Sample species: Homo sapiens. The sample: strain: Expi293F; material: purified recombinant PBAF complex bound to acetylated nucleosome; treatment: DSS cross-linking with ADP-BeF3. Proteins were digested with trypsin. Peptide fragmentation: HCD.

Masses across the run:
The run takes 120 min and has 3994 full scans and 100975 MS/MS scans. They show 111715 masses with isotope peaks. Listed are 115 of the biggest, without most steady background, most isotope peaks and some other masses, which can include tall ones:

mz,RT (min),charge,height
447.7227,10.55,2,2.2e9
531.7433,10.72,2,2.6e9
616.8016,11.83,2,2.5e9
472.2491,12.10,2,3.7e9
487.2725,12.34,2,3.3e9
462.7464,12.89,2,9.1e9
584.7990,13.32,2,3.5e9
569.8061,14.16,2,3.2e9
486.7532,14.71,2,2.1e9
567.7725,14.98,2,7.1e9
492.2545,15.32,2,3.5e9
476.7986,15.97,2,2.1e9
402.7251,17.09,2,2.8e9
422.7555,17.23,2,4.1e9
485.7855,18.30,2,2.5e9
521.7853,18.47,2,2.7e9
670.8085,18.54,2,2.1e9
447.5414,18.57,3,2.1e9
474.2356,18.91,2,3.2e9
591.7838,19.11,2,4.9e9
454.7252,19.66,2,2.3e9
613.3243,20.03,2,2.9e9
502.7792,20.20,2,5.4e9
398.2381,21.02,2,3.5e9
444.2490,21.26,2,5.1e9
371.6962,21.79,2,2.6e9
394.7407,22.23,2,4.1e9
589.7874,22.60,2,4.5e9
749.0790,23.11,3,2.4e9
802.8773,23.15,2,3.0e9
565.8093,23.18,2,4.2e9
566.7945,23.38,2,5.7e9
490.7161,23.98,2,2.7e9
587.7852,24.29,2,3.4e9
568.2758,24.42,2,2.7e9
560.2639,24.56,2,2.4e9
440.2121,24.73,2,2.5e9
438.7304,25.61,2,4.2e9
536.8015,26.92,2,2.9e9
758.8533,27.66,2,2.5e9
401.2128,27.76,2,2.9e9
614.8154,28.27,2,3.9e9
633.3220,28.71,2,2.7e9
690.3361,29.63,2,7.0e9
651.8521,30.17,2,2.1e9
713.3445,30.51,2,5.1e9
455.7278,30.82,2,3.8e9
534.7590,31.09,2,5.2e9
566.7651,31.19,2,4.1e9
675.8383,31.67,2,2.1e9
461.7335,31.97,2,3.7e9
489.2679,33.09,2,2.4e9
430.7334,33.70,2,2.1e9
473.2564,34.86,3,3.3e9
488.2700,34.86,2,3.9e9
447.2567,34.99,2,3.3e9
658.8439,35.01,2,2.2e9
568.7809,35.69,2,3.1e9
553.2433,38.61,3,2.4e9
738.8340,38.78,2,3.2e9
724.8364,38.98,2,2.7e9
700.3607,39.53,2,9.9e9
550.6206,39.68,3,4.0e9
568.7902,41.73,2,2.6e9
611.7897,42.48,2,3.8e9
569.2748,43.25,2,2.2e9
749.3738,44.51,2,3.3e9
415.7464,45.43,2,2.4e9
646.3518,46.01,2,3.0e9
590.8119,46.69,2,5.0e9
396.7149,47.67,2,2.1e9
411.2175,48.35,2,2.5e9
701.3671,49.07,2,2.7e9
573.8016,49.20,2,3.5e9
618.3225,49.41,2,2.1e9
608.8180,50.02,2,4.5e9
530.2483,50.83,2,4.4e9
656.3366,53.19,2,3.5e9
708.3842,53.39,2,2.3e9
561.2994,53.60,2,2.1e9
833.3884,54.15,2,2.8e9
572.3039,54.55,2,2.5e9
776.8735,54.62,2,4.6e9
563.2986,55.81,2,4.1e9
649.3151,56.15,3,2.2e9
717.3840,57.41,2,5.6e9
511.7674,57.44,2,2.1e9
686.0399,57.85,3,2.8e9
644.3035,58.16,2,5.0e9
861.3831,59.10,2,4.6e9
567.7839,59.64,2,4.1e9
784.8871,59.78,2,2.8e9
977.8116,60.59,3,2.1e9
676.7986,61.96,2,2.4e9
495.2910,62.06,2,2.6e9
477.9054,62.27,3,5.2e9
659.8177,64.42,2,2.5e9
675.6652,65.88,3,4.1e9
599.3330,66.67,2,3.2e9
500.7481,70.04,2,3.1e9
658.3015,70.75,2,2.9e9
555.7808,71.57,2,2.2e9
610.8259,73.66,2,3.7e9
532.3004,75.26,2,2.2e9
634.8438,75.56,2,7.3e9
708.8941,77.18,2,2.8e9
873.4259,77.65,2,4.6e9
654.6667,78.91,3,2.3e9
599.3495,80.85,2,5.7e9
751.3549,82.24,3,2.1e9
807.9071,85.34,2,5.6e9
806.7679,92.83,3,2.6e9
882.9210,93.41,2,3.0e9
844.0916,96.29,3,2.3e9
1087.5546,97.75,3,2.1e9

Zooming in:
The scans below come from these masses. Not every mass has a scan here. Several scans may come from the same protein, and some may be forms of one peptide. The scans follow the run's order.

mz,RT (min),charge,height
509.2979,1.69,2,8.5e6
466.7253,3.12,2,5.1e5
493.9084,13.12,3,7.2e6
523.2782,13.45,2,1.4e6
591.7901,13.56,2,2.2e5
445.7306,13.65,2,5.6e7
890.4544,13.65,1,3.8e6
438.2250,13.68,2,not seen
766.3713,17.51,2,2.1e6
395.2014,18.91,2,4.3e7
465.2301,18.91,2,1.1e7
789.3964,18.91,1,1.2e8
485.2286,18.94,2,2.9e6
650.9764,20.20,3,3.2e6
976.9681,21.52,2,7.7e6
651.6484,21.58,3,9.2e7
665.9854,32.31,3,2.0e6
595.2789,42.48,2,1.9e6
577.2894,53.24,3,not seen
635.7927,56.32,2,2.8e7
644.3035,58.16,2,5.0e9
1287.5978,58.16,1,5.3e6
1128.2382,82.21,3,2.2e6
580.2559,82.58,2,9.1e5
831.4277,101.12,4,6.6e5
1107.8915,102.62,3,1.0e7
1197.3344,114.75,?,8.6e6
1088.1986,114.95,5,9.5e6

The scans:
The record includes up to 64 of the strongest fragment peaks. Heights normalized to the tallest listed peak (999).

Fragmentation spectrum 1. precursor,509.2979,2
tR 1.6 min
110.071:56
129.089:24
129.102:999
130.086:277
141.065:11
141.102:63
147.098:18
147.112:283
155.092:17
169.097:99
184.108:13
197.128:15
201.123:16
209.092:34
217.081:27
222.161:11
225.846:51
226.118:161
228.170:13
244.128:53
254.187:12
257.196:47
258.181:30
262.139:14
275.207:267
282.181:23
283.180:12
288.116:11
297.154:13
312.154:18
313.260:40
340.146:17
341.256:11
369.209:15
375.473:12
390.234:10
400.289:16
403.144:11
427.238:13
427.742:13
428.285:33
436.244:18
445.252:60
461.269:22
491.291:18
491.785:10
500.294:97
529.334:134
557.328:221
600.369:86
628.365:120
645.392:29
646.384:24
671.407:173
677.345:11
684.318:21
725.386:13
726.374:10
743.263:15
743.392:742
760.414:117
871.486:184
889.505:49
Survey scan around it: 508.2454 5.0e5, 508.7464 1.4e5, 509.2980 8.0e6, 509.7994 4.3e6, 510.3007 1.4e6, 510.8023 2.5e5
Peak annotations:
- y1, 147.112
- y2, 275.207
- y3, 390.234
- y4, 461.269
- y6, 677.345
- b2, 228.170
- b3, 341.256
- b4, 428.285
- b5, 557.328
- b6, 628.365
- b7, 743.392
- b8, 871.486
- b8^2+, 436.244
- y1-H2O, 129.102
- y1-NH3, 130.086
- y2-H2O, 257.196
- y2-NH3, 258.181
- b7-H2O, 725.386
- b8-H2O^2+, 427.238
- a3, 313.260
- a4, 400.289
- a5, 529.334
- a6, 600.369
- p-H2O^2+, 500.294
- int IS, 201.123
- int SE, 217.081
- int DK, 244.128
- int SEA, 288.116
- int SEAD, 403.144
- b8-H2O^2+ 13C, 427.742
Proposed peptides: {"GK[Trimethyl]ISEADKK": "85%"}
Source protein: Heat shock 70 kDa protein 1A (HSPA1A, P0DMV8)

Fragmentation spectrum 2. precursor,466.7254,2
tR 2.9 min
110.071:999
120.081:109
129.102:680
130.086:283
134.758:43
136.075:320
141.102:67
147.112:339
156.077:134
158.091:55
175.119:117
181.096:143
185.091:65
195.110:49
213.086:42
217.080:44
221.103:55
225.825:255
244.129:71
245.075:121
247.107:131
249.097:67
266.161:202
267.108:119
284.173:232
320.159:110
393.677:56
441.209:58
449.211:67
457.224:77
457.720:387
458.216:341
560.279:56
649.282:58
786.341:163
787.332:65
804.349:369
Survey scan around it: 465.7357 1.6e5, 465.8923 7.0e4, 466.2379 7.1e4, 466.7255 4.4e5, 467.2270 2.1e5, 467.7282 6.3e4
Peak annotations:
- y1, 147.112
- y2, 284.173
- y4, 560.279
- y6, 804.349
- b2, 244.129
- b5, 649.282
- b6, 786.341
- b6^2+, 393.677
- y1-H2O, 129.102
- y1-NH3, 130.086
- y2-H2O, 266.161
- y6-NH3, 787.332
- p-H2O^2+, 457.720
- p-NH3^2+, 458.216
- int DE-CO, 217.080
- int DE, 245.075
- int EH-H2O, 249.097
- int EH, 267.108
- H immonium, 110.071
- F immonium, 120.081
Proposed peptides: {"KDEFEHK": "98%"}
Source protein: Heat shock 70 kDa protein 1A (HSPA1A, P0DMV8)

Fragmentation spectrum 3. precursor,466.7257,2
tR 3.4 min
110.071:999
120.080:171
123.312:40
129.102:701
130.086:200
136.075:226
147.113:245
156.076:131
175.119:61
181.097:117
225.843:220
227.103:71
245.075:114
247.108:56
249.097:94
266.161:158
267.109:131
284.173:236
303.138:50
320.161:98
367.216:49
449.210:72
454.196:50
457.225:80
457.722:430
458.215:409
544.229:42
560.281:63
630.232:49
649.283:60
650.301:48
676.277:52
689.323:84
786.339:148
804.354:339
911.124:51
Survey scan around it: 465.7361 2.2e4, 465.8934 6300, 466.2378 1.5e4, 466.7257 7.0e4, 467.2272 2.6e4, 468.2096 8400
Same precursor as scan 2. Shared peaks include scan 2's b5, b6, y1, y2, y4 and y6.
Peak annotations:
- y1, 147.113
- y2, 284.173
- y4, 560.281
- y5, 689.323
- y6, 804.354
- b5, 649.283
- b6, 786.339
- y1-H2O, 129.102
- y1-NH3, 130.086
- y2-H2O, 266.161
- b2-NH3, 227.103
- p-H2O^2+, 457.722
- p-NH3^2+, 458.215
- int DE, 245.075
- int EH-H2O, 249.097
- int EH, 267.109
- H immonium, 110.071
- F immonium, 120.080
Proposed peptides: {"KDEFEHK": "99%"}
Source protein: Heat shock 70 kDa protein 1A (HSPA1A, P0DMV8)

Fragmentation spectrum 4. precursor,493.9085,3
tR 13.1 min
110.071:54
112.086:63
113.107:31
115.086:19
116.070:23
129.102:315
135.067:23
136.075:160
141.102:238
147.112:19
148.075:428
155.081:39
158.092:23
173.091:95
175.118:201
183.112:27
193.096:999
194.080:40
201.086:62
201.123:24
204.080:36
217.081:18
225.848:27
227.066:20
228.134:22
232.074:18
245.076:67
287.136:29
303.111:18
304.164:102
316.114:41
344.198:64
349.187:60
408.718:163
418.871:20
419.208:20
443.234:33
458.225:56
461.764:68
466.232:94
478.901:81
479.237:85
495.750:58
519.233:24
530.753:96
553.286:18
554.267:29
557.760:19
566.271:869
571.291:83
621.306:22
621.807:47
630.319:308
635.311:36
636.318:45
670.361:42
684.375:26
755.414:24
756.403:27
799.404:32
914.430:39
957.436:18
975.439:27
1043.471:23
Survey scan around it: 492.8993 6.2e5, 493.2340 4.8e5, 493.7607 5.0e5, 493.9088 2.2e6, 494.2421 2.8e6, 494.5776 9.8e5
Peak annotations:
- y1, 175.118
- y2, 304.164
- y5^2+, 344.198
- y6^2+, 408.718
- y7^2+, 466.232
- y8^2+, 530.753
- y9^2+, 566.271
- y10^2+, 630.319
- b2, 349.187
- y1-NH3, 158.092
- y2-NH3, 287.136
- y3-NH3, 443.234
- y4-NH3, 571.291
- y5-NH3, 670.361
- y6-NH3, 799.404
- y7-NH3, 914.430
- y8-NH3, 1043.471
- y9-NH3^2+, 557.760
- y10-NH3^2+, 621.807
- a1, 193.096
- int AE-CO, 173.091
- int AE, 201.086
- int ED-CO, 217.081
- int ED-H2O, 227.066
- int VQ, 228.134
- int ED, 245.076
- int AED, 316.114
- R-NH3 immonium, 112.086
- Y immonium, 136.075
Proposed peptides: {"[Carbamidomethyl]-YKAEDEVQRER": "85%"}
Source protein: Heat shock 70 kDa protein 1A (HSPA1A, P0DMV8)

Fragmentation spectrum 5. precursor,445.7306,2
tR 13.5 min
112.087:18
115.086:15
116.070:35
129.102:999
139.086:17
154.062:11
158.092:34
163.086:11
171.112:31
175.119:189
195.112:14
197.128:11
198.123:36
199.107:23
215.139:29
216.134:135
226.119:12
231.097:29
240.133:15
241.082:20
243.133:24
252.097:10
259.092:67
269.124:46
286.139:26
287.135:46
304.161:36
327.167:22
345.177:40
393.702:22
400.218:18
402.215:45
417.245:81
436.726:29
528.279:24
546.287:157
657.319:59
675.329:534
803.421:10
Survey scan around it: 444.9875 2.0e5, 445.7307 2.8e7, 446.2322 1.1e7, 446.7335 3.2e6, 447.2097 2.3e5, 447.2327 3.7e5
Peak annotations:
- y1, 175.119
- y2, 304.161
- y3, 417.245
- y4, 546.287
- y5, 675.329
- y6, 803.421
- y6^2+, 402.215
- b2, 216.134
- b3, 345.177
- y1-NH3, 158.092
- y2-NH3, 287.135
- y3-NH3, 400.218
- y4-H2O, 528.279
- y5-H2O, 657.319
- y6-NH3^2+, 393.702
- b2-H2O, 198.123
- b2-NH3, 199.107
- b3-H2O, 327.167
- p-H2O^2+, 436.726
- int EI-CO, 215.139
- int EE-CO, 231.097
- int EE-H2O, 241.082
- int EI, 243.133
- int EE, 259.092
- R-NH3 immonium, 112.087
Proposed peptides: {"SKEEIER": "99%"}
Source protein: Heat shock 70 kDa protein 1A (HSPA1A, P0DMV8) (or a close relative)

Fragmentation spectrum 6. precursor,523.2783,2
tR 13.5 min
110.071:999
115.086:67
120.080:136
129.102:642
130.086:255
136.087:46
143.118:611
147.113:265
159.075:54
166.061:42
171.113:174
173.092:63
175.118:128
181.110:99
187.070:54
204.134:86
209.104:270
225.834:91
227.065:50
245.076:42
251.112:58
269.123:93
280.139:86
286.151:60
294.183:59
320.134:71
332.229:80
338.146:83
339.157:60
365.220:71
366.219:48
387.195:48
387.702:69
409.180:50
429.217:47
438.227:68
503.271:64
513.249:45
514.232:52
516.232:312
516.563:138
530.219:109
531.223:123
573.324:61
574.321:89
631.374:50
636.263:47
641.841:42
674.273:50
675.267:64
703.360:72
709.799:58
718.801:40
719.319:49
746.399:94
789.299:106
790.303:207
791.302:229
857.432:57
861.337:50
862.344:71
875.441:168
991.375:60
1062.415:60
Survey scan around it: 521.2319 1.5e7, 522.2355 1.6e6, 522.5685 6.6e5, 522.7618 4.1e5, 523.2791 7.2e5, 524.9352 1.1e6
Peak annotations:
- y1, 147.113
- y2, 204.134
- y3, 332.229
- y6, 631.374
- y7, 746.399
- y8, 875.441
- y8^2+, 438.227
- b2, 171.113
- y1-H2O, 129.102
- y1-NH3, 130.086
- y8-H2O, 857.432
- y8-H2O^2+, 429.217
- a2, 143.118
Proposed peptides: {"AVEDEGLKGK": "99%"}
Source protein: Heat shock 70 kDa protein 1A (HSPA1A, P0DMV8)

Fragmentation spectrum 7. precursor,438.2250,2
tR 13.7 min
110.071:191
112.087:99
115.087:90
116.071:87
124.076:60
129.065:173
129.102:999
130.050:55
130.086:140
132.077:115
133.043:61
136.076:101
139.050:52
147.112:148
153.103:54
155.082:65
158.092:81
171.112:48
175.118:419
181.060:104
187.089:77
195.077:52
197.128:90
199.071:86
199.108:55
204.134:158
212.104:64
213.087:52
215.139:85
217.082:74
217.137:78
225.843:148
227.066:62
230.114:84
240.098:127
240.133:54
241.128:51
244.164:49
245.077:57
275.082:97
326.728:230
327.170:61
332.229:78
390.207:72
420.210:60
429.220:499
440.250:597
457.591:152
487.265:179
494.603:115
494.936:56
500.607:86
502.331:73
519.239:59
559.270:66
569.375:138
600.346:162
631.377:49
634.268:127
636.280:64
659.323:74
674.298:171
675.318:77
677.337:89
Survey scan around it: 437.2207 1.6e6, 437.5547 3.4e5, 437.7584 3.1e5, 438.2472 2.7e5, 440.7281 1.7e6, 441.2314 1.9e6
Compared with scan 6, this peptide measures about 170.11 Da lighter. Recurring here: that scan's y1, y2, y3 and y6.
Peak annotations:
- y1, 147.112
- y2, 204.134
- y3, 332.229
- y5, 502.331
- y6, 631.377
- b2, 245.077
- y1-H2O, 129.102
- y1-NH3, 130.086
- b2-H2O, 227.066
- a2, 217.082
- p-H2O^2+, 429.220
Proposed peptides: {"EDEGLKGK": "85%"}
Source protein: Heat shock 70 kDa protein 1A (HSPA1A, P0DMV8)

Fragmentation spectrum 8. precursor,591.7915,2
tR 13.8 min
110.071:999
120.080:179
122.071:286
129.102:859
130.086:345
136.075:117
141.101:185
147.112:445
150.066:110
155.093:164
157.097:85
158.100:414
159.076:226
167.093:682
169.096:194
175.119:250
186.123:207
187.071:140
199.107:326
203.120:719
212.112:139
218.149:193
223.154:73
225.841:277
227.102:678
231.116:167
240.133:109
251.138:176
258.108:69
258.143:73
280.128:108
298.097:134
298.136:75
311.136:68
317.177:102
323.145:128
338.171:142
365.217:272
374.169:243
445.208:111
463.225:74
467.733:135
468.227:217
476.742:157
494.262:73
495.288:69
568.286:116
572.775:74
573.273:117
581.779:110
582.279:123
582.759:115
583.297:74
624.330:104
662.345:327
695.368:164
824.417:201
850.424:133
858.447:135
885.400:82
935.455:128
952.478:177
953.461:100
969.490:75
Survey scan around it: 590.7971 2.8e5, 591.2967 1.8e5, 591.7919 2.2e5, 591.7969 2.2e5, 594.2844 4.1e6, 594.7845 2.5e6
Peak annotations:
- y1, 147.112
- y3, 495.288
- y4, 624.330
- y5, 695.368
- y6, 824.417
- y7, 952.478
- y7^2+, 476.742
- b2, 231.116
- y1-H2O, 129.102
- y1-NH3, 130.086
- y7-NH3, 935.455
- y7-H2O^2+, 467.733
- y7-NH3^2+, 468.227
- a2, 203.120
- Y immonium, 136.075
Proposed peptides: {"MVQEAEK[Carbamidomethyl]YK": "70%"}
Source protein: Heat shock 70 kDa protein 1A (HSPA1A, P0DMV8) (or a close relative), if the peptide is right

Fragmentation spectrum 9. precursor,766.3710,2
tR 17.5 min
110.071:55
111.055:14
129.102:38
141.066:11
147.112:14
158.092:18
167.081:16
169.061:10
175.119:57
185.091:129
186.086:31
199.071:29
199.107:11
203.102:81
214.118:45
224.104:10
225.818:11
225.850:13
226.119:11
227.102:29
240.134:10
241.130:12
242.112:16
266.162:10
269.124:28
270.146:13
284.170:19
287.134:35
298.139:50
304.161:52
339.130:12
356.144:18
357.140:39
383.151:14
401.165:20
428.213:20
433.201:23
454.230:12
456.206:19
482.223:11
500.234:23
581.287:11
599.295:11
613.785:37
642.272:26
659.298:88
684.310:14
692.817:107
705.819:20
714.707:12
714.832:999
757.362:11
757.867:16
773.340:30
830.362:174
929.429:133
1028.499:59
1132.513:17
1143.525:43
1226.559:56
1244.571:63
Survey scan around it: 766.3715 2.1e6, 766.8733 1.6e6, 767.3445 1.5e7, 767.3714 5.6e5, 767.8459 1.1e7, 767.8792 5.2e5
Peak annotations:
- y1, 147.112
- y2, 284.170
- y9, 1132.513
- b2, 186.086
- b3, 287.134
- y1-H2O, 129.102
- y2-H2O, 266.162
- b2-NH3, 169.061
- b3-H2O, 269.124
- b5-NH3, 454.230
- b12-H2O^2+, 684.310
- a2, 158.092
- p-H2O^2+, 757.362
- p-NH3^2+, 757.867
- H immonium, 110.071
Proposed peptides: {"ANTLAEKDEFEHK": "70%"}
Source protein: Heat shock 70 kDa protein 1A (HSPA1A, P0DMV8), if the peptide is right

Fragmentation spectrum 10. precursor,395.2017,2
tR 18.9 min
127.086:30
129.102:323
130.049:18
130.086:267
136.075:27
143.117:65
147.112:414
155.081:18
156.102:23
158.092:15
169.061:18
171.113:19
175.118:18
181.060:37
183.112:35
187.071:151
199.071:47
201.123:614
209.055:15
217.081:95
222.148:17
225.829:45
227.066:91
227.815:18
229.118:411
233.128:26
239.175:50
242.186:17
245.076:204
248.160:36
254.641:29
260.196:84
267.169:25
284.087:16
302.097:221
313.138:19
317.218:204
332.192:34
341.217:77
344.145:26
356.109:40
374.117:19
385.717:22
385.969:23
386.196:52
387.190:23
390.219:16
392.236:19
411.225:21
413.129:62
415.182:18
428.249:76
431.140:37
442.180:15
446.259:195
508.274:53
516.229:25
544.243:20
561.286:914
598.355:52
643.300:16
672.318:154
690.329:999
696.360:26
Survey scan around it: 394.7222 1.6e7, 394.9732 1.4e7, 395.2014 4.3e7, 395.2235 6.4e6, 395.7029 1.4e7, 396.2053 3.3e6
Peak annotations:
- y1, 147.112
- y2, 260.196
- y3, 317.218
- y4, 446.259
- y5, 561.286
- y6, 690.329
- b2, 229.118
- b3, 344.145
- y1-H2O, 129.102
- y1-NH3, 130.086
- y2-H2O, 242.186
- y4-H2O, 428.249
- y6-H2O, 672.318
- a2, 201.123
- p-H2O^2+, 386.196
- int GL-CO, 143.117
- int EG-H2O, 169.061
- int GL, 171.113
- int EG, 187.071
- int ED-CO, 217.081
- int ED-H2O, 227.066
- int ED, 245.076
- int DEG-H2O, 284.087
- int DEG, 302.097
- int EDE-H2O, 356.109
- int EDE, 374.117
- int DEGL, 415.182
- int EDEG, 431.140
Proposed peptides: {"VEDEGLK": "99%"}
Source protein: Heat shock 70 kDa protein 1A (HSPA1A, P0DMV8)

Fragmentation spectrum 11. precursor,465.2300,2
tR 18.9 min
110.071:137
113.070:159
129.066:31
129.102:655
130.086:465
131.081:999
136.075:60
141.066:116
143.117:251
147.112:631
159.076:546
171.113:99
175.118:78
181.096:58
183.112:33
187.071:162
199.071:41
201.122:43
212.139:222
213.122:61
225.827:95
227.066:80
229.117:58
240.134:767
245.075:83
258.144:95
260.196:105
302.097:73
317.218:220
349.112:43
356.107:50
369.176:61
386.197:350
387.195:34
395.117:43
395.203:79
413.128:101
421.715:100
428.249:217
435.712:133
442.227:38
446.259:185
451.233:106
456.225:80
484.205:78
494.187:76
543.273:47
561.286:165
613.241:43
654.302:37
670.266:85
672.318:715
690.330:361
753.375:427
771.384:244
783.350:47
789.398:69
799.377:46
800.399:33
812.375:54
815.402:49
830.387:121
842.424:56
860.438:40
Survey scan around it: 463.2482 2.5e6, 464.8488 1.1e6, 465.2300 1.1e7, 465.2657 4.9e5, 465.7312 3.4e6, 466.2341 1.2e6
Peak annotations: -
Proposed peptides: unidentified

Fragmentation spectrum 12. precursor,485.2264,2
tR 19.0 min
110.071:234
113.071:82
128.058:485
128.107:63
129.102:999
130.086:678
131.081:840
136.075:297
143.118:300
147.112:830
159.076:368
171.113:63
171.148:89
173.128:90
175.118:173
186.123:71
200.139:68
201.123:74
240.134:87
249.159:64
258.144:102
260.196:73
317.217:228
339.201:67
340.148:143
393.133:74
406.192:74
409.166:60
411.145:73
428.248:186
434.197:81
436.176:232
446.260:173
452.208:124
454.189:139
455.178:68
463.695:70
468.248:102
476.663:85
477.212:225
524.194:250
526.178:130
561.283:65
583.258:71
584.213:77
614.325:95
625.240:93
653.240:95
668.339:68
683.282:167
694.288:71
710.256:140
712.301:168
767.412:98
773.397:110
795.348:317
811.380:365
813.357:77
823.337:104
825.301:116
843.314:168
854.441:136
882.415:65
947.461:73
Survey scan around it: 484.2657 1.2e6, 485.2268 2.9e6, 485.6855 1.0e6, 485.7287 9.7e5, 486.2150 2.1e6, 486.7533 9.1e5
Against scan 10, this peptide measures about 180.05 Da heavier. Recurring here: scan 10's y1, y2, y3, y4 and y5. Moved by the same mass: that scan's b2 to 409.166 (b4 here), b3 to 524.194 (b5 here).
Peak annotations:
- y1, 147.112
- y2, 260.196
- y3, 317.217
- y4, 446.260
- y5, 561.283
- y6, 712.301
- y7, 811.380
- y7^2+, 406.192
- y8, 882.415
- b2, 159.076
- b3, 258.144
- b4, 409.166
- b5, 524.194
- b6, 653.240
- b7, 710.256
- b8, 823.337
- y1-H2O, 129.102
- y1-NH3, 130.086
- y4-H2O, 428.248
- b3-H2O, 240.134
- a2, 131.081
- a6, 625.240
- a8, 795.348
- int AV-CO, 143.118
- int AV, 171.113
Proposed peptides: {"SAVEDEGLK plus a sodium ion in place of a proton (+21.982 Da), site not determined": "90%"}
Source protein: Heat shock 70 kDa protein 1A (HSPA1A, P0DMV8)

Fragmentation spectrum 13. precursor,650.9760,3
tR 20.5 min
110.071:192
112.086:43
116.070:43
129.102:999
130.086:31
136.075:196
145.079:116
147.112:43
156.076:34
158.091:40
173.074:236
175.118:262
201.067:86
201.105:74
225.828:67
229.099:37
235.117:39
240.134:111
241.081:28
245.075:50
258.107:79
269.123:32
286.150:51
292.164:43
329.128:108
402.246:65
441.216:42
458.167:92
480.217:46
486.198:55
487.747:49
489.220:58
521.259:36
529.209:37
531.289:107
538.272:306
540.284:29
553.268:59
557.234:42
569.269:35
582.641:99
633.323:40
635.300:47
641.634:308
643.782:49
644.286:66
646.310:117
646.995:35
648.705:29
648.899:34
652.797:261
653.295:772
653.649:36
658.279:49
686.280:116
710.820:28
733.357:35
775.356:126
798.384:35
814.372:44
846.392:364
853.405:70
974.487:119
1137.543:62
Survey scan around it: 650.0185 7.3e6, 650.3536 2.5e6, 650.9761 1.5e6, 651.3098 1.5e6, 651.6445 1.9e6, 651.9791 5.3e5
Peak annotations:
- y1, 175.118
- y3, 402.246
- y4, 531.289
- y5, 646.310
- y6, 775.356
- y7, 846.392
- y8, 974.487
- y8^2+, 487.747
- y9, 1137.543
- y9^2+, 569.269
- y10^2+, 633.323
- y12^2+, 733.357
- b4, 486.198
- b5, 557.234
- b6, 686.280
- b7, 814.372
- b8^2+, 489.220
- b9^2+, 553.268
- b11^2+, 653.295
- b12^2+, 710.820
- y1-NH3, 158.091
- y2-NH3, 286.150
- b2-H2O, 229.099
- b8-H2O^2+, 480.217
- a6, 658.279
- R-NH3 immonium, 112.086
- Y immonium, 136.075
Proposed peptides: {"M[Oxidation]VQE[Dehydrated]AEKYKAEDEVQR": "80%"}
Source protein: Heat shock 70 kDa protein 1A (HSPA1A, P0DMV8), if the peptide is right

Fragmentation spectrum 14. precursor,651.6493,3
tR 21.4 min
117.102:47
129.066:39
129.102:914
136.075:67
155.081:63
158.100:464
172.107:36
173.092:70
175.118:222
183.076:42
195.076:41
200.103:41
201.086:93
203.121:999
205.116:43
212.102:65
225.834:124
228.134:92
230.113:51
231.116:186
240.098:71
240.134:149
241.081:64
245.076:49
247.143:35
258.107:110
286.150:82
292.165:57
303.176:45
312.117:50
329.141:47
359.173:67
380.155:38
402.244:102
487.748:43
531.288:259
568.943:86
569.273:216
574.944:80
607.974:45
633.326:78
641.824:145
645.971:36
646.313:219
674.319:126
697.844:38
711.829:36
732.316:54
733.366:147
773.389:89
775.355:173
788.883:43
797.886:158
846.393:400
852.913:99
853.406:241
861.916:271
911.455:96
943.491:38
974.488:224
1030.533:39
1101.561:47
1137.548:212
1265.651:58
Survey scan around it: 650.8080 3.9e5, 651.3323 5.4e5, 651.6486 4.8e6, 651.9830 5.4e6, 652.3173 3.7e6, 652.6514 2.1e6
Peak annotations:
- y1, 175.118
- y2, 303.176
- y3, 402.244
- y4, 531.288
- y5, 646.313
- y6, 775.355
- y7, 846.393
- y8, 974.488
- y8^2+, 487.748
- y9, 1137.548
- y9^2+, 569.273
- y10, 1265.651
- y10^2+, 633.326
- y11^2+, 697.844
- y12^2+, 733.366
- y13^2+, 797.886
- y14^2+, 861.916
- y14^3+, 574.944
- y15^2+, 911.455
- b2, 231.116
- b3, 359.173
- b12^2+, 711.829
- y2-NH3, 286.150
- y13-H2O^2+, 788.883
- y14-H2O^2+, 852.913
- y14-NH3^2+, 853.406
- a2, 203.121
- p-NH3^3+, 645.971
- int EA-CO, 173.092
- int EA-H2O, 183.076
- int EA, 201.086
- int VQ, 228.134
- int QE-CO, 230.113
- int QE-H2O, 240.098
- int ED, 245.076
- int QE, 258.107
- int KY, 292.165
- Y immonium, 136.075
Proposed peptides: {"MVQEAEKYKAEDEVQR": "99%"}
Source protein: Heat shock 70 kDa protein 1A (HSPA1A, P0DMV8)
Likely interfering peptide: QAASGLVGQENAR, charge 2, m/z 650.83; its peaks: b2 200.103, y6 674.319, y7 773.389, y9 943.491, y11 1101.561

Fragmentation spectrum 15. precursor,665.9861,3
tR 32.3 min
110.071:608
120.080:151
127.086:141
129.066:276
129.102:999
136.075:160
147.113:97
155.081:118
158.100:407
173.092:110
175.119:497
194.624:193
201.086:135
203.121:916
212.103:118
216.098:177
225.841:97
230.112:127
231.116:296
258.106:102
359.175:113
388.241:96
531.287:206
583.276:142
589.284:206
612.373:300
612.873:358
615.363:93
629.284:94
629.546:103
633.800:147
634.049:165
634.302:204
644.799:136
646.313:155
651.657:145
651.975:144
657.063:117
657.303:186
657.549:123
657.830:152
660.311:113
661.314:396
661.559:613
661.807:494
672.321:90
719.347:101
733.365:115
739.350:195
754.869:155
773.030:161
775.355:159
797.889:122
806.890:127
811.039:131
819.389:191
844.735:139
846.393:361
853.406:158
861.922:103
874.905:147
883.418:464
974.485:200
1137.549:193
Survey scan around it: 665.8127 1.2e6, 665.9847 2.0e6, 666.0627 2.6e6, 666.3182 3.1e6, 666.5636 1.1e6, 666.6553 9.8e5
Relative to scan 14, the neutral mass is about 43.01 Da heavier. Shared peaks include that scan's b3, y1, y4, y5, y6, y7, y8 and y9. Moved by the same mass, divided by the ion's charge: scan 14's y11^2+ to 719.347, y12^2+ to 754.869, y13^2+ to 819.389, y14^2+ to 883.418, y14^3+ to 589.284.
Peak annotations:
- y1, 175.119
- y4, 531.287
- y5, 646.313
- y6, 775.355
- y7, 846.393
- y8, 974.485
- y9, 1137.549
- y11^2+, 719.347
- y12^2+, 754.869
- y13^2+, 819.389
- y14^2+, 883.418
- y14^3+, 589.284
- b2, 231.116
- b3, 359.175
- y5-NH3, 629.284
- y14-NH3^2+, 874.905
- a2, 203.121
- p-NH3^3+, 660.311
- Y immonium, 136.075
Proposed peptides: {"MVQEAEK[Carbamyl]YKAEDEVQR": "85%"}
Source protein: Heat shock 70 kDa protein 1A (HSPA1A, P0DMV8)

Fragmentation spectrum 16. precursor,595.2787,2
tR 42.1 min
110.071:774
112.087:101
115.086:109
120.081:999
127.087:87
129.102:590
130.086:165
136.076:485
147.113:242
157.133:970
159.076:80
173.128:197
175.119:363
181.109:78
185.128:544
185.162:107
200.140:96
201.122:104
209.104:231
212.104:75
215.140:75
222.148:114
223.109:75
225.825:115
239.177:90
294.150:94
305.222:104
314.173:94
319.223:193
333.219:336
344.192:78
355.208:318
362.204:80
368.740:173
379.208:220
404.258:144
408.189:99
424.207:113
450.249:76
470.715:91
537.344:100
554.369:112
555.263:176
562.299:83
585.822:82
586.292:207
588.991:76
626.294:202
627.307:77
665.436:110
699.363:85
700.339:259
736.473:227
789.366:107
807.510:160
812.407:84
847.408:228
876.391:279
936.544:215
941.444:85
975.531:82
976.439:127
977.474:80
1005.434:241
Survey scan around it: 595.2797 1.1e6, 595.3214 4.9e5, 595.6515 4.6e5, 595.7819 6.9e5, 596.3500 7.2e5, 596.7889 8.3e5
Peak annotations:
- y1, 147.113
- y2, 294.150
- y3, 408.189
- y4, 555.263
- y5, 626.294
- y6, 789.366
- y7, 876.391
- y8, 1005.434
- b2, 185.128
- b3, 314.173
- y1-H2O, 129.102
- y1-NH3, 130.086
- y3-CH4SO, 344.192
- y5-CH4SO, 562.299
- a2, 157.133
- F immonium, 120.081
- Y immonium, 136.076
Proposed peptides: {"ALESYAFNM[Oxidation]K": "99%"}
Source protein: Heat shock 70 kDa protein 1A (HSPA1A, P0DMV8) (or a close relative)

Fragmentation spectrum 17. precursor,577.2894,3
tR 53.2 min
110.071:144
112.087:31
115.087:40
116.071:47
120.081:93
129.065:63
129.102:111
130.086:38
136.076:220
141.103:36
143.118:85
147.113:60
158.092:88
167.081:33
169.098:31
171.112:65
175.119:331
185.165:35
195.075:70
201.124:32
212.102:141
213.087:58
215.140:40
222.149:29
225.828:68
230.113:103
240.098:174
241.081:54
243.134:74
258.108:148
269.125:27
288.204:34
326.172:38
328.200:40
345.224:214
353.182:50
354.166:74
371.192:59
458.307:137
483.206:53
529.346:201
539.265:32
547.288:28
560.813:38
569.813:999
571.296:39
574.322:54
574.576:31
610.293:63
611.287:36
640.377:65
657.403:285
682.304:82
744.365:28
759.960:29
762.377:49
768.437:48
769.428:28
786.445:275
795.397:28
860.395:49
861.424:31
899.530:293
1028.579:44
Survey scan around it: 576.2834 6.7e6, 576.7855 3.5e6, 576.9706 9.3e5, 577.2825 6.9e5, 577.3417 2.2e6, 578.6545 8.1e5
Peak annotations:
- y1, 147.113
- y4, 539.265
- y5, 610.293
- y7, 860.395
- y1-H2O, 129.102
- y1-NH3, 130.086
- b2-H2O, 169.098
- p-H2O^3+, 571.296
- F immonium, 120.081
- Y immonium, 136.076
Proposed peptides: {"VSAK[Carbamidomethyl]NALESYAFNMK": "15%", "[Carbamidomethyl]-VSAKNALESYAFNMK": "15%", "QELDPC[Carbamidomethyl]NAELTILGR picked at isotope +1": "10%"}
Source protein: Heat shock 70 kDa protein 1A (HSPA1A, P0DMV8), if the peptide is right

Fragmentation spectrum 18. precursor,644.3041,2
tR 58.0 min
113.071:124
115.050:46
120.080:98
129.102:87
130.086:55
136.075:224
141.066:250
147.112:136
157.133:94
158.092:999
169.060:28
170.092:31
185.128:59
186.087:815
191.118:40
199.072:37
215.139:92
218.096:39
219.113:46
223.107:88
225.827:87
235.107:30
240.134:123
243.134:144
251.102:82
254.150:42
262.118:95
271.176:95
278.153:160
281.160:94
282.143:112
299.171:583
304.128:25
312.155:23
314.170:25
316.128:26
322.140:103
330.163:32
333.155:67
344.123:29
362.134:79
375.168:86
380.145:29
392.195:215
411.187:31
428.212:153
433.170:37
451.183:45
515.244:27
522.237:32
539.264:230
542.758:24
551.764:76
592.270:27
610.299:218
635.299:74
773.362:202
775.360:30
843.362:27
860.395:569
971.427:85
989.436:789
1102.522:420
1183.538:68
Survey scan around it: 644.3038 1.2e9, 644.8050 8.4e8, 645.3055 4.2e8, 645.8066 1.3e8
Peak annotations:
- y1, 147.112
- y2, 278.153
- y3, 392.195
- y4, 539.264
- y5, 610.299
- y6, 773.362
- y7, 860.395
- y8, 989.436
- y9, 1102.522
- y9^2+, 551.764
- b2, 186.087
- b3, 299.171
- b4, 428.212
- b5, 515.244
- y1-H2O, 129.102
- y1-NH3, 130.086
- y3-NH3, 375.168
- y4-NH3, 522.237
- y7-NH3, 843.362
- y8-H2O, 971.427
- y9-H2O^2+, 542.758
- b2-NH3, 169.060
- b3-H2O, 281.160
- b3-NH3, 282.143
- b4-NH3, 411.187
- a2, 158.092
- a3, 271.176
- p-H2O^2+, 635.299
- int AL-CO, 157.133
- int AL, 185.128
- int AF-CO, 191.118
- int LE-CO, 215.139
- int AF, 219.113
- int SY-CO, 223.107
- int YA, 235.107
- int LE, 243.134
- int SY, 251.102
- int FN, 262.118
- int SYA-H2O, 304.128
- int LES-H2O, 312.155
- int ALE, 314.170
- int SYA, 322.140
- int LES, 330.163
- int AFN, 333.155
- int ESY-H2O, 362.134
- int ESY, 380.145
- int ESYA, 451.183
- F immonium, 120.080
- Y immonium, 136.075
Proposed peptides: {"NALESYAFNMK": "99%"}
Source protein: Heat shock 70 kDa protein 1A (HSPA1A, P0DMV8) (or a close relative)

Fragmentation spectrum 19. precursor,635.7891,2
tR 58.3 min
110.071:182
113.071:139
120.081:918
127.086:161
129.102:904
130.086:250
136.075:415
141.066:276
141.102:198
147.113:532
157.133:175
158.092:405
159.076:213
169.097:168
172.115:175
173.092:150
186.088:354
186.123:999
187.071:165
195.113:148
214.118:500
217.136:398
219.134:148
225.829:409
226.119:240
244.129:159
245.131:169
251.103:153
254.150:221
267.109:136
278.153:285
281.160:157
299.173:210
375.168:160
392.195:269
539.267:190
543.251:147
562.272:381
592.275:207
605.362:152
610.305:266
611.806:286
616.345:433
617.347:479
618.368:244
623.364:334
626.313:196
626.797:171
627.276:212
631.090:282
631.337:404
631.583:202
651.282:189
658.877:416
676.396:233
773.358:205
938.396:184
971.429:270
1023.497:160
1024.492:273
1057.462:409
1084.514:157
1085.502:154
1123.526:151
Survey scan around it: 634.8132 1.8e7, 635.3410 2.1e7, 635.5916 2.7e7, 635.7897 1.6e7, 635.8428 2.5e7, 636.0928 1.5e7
Peak annotations: -
Proposed peptides: no reliable match

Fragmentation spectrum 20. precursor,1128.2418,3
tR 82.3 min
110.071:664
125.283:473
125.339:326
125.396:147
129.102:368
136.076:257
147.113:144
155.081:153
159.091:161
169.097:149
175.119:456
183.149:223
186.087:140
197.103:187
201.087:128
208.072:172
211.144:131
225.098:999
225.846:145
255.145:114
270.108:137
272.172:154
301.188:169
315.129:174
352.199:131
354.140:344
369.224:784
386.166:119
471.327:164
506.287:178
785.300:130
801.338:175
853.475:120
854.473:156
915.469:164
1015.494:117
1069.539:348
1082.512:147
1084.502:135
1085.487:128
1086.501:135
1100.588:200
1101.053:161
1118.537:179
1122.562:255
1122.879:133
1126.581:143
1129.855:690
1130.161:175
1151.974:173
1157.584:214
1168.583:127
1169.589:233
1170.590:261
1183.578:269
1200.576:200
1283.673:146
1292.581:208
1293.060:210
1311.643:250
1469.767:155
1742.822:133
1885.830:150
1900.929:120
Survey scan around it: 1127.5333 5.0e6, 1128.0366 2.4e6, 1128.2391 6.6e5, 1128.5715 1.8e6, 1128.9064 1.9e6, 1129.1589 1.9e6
Peak annotations: -
Proposed peptides: unknown

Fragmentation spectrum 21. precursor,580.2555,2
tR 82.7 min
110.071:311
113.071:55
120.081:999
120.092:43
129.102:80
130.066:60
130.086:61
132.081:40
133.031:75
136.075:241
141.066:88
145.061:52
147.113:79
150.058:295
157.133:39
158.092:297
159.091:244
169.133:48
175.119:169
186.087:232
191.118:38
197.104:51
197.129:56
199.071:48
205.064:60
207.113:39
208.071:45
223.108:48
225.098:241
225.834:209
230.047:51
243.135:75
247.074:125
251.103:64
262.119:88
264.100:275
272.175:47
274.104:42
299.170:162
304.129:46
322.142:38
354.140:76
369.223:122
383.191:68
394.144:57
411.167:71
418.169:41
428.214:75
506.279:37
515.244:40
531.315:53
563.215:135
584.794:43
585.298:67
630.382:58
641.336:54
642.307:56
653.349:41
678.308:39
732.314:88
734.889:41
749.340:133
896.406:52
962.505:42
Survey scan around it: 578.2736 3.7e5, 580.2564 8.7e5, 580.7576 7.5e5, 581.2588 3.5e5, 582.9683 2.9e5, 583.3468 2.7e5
Relative to scan 18, the neutral mass is about 128.10 Da lighter. Shared peaks include that scan's b2, b3, b4 and b5. Moved by the same mass: that scan's y2 to 150.058 (y1 here), y3 to 264.100 (y2 here), y4 to 411.167 (y3 here).
Peak annotations:
- y1, 150.058
- y2, 264.100
- y3, 411.167
- b2, 186.087
- b3, 299.170
- b4, 428.214
- b5, 515.244
- b6, 678.308
- b7, 749.340
- b8, 896.406
- y2-NH3, 247.074
- y3-NH3, 394.144
- a2, 158.092
- int SY-CO, 223.108
- int LE, 243.135
- int SY, 251.103
- int FN, 262.119
- F immonium, 120.081
- Y immonium, 136.075
Proposed peptides: {"NALESYAFNM": "99%"}
Source protein: Heat shock 70 kDa protein 1A (HSPA1A, P0DMV8) (or a close relative)

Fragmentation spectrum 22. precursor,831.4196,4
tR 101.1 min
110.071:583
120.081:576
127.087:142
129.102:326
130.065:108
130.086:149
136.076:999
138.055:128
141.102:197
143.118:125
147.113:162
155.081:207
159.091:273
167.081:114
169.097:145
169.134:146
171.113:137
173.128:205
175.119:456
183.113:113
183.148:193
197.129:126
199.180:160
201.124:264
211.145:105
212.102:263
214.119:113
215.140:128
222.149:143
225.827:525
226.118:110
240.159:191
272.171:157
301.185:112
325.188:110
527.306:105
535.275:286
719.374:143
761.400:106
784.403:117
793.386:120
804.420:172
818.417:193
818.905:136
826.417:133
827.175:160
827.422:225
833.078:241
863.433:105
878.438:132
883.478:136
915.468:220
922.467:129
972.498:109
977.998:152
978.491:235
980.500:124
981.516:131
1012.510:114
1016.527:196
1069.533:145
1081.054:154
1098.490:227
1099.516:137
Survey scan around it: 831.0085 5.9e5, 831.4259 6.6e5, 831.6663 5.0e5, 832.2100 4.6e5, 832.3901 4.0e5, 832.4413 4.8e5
Peak annotations:
- y1, 147.113
- y3, 301.185
- y8, 761.400
- y9, 818.417
- y10, 915.468
- y11, 972.498
- y12, 1069.533
- y12^2+, 535.275
- b14^2+, 804.420
- b22^3+, 784.403
- y1-H2O, 129.102
- y1-NH3, 130.086
- y18-NH3^2+, 793.386
- y20-NH3^2+, 878.438
- y22-H2O^2+, 977.998
- y22-NH3^2+, 978.491
- p-NH3^4+, 827.175
- int GGP, 212.102
- F immonium, 120.081
- Y immonium, 136.076
- p-NH3^4+ 13C, 827.422
Proposed peptides: {"RKELEQVC[Carbamidomethyl]N[Ammonia-loss]PIISGLYQGAGGPGPGGFGAQGPK": "25%", "RKELEQ[Ammonia-loss]VC[Carbamidomethyl]NPIISGLYQGAGGPGPGGFGAQGPK": "10%"}
Localization is not certain.
Source protein: Heat shock 70 kDa protein 1A (HSPA1A, P0DMV8), if the peptide is right

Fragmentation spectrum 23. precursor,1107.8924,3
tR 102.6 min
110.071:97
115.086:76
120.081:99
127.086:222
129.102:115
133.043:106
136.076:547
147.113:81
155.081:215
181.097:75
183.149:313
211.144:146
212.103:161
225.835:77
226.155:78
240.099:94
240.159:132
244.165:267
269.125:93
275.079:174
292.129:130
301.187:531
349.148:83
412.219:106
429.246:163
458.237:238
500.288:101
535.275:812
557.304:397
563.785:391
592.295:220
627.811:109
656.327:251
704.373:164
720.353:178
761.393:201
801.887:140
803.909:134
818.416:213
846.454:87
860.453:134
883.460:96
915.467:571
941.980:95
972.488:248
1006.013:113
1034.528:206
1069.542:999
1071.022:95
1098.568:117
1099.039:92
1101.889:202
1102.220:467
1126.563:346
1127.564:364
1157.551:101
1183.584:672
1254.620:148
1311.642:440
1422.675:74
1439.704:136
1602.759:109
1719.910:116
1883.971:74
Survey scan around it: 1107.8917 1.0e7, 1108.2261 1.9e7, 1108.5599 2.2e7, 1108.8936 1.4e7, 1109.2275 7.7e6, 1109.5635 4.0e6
Peak annotations:
- y1, 147.113
- y2, 244.165
- y3, 301.187
- y4, 429.246
- y6, 557.304
- y7, 704.373
- y8, 761.393
- y9, 818.416
- y10, 915.467
- y10^2+, 458.237
- y11, 972.488
- y12, 1069.542
- y12^2+, 535.275
- y13, 1126.563
- y13^2+, 563.785
- y14, 1183.584
- y14^2+, 592.295
- y15, 1254.620
- y15^2+, 627.811
- y16, 1311.642
- y16^2+, 656.327
- y17, 1439.704
- y17^2+, 720.353
- y18, 1602.759
- y18^2+, 801.887
- b15, 1719.910
- b18^2+, 1034.528
- b20^2+, 1098.568
- y1-H2O, 129.102
- y2-H2O, 226.155
- y4-NH3, 412.219
- y17-NH3, 1422.675
- p-H2O^3+, 1101.889
- p-NH3^3+, 1102.220
- int GP-CO, 127.086
- int GP, 155.081
- int PI-CO, 183.149
- int PI, 211.144
- int NP, 212.103
- int GGPG, 269.125
- int C[Carbamidomethyl]N, 275.079
- int YQ, 292.129
- int YQG, 349.148
- F immonium, 120.081
- C(cam) immonium, 133.043
- Y immonium, 136.076
- y13 13C, 1127.564
Proposed peptides: {"RKE[Dehydrated]LEQVC[Carbamidomethyl]NPIISGLYQGAGGPGPGGFGAQGPK": "30%", "RKELE[Dehydrated]QVC[Carbamidomethyl]NPIISGLYQGAGGPGPGGFGAQGPK": "30%", "RKELEQVC[Carbamidomethyl]NPIIS[Dehydrated]GLYQGAGGPGPGGFGAQGPK": "5%"}
Localization is not certain.
Source protein: Heat shock 70 kDa protein 1A (HSPA1A, P0DMV8), if the peptide is right

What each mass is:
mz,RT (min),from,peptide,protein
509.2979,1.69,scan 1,GK[Trimethyl]ISEADKK,HSPA1A
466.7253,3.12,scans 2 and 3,KDEFEHK,HSPA1A
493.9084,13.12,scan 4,[Carbamidomethyl]-YKAEDEVQRER,HSPA1A
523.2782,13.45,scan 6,AVEDEGLKGK,HSPA1A
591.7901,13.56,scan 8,MVQEAEK[Carbamidomethyl]YK (uncertain),"HSPA1A (or a close relative), if the peptide is right"
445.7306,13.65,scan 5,SKEEIER,HSPA1A (or a close relative)
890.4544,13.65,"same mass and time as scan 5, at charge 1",SKEEIER,HSPA1A (or a close relative)
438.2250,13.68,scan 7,EDEGLKGK,HSPA1A
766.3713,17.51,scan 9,ANTLAEKDEFEHK (uncertain),"HSPA1A, if the peptide is right"
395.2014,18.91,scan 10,VEDEGLK,HSPA1A
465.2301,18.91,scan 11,unassigned,-
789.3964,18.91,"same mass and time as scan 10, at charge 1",VEDEGLK,HSPA1A
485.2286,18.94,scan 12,"SAVEDEGLK, carrying a sodium ion in place of a proton (+21.982 Da) at an undetermined site",HSPA1A
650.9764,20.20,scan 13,M[Oxidation]VQE[Dehydrated]AEKYKAEDEVQR (uncertain),"HSPA1A, if the peptide is right"
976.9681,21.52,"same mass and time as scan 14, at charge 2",MVQEAEKYKAEDEVQR,HSPA1A
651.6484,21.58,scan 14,MVQEAEKYKAEDEVQR,HSPA1A
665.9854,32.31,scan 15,MVQEAEK[Carbamyl]YKAEDEVQR,HSPA1A
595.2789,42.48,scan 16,ALESYAFNM[Oxidation]K,HSPA1A (or a close relative)
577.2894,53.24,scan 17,VSAK[Carbamidomethyl]NALESYAFNMK (only a guess),"HSPA1A, if the peptide is right"
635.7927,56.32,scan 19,unassigned,-
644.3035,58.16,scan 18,NALESYAFNMK,HSPA1A (or a close relative)
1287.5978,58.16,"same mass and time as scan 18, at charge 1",NALESYAFNMK,HSPA1A (or a close relative)
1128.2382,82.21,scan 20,unassigned,-
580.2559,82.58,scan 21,NALESYAFNM,HSPA1A (or a close relative)
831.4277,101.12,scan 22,RKELEQVC[Carbamidomethyl]N[Ammonia-loss]PIISGLYQGAGGPGPGGFGAQGPK (only a guess),"HSPA1A, if the peptide is right"
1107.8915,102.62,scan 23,RKE[Dehydrated]LEQVC[Carbamidomethyl]NPIISGLYQGAGGPGPGGFGAQGPK (only a guess),"HSPA1A, if the peptide is right"
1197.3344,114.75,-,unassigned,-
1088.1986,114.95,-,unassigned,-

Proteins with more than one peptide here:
- Scans 1, 2, 3, 4, 5, 6, 7, 10, 12, 14, 15, 16, 18 and 21: 12 peptides of Heat shock 70 kDa protein 1A (HSPA1A, P0DMV8). These scans cover residues 511-535, 540-568 and 589-595 of its 641 residues. 4 of the peptides could also come from a close relative. Scans 8, 9, 13, 17, 22 and 23 may belong here too.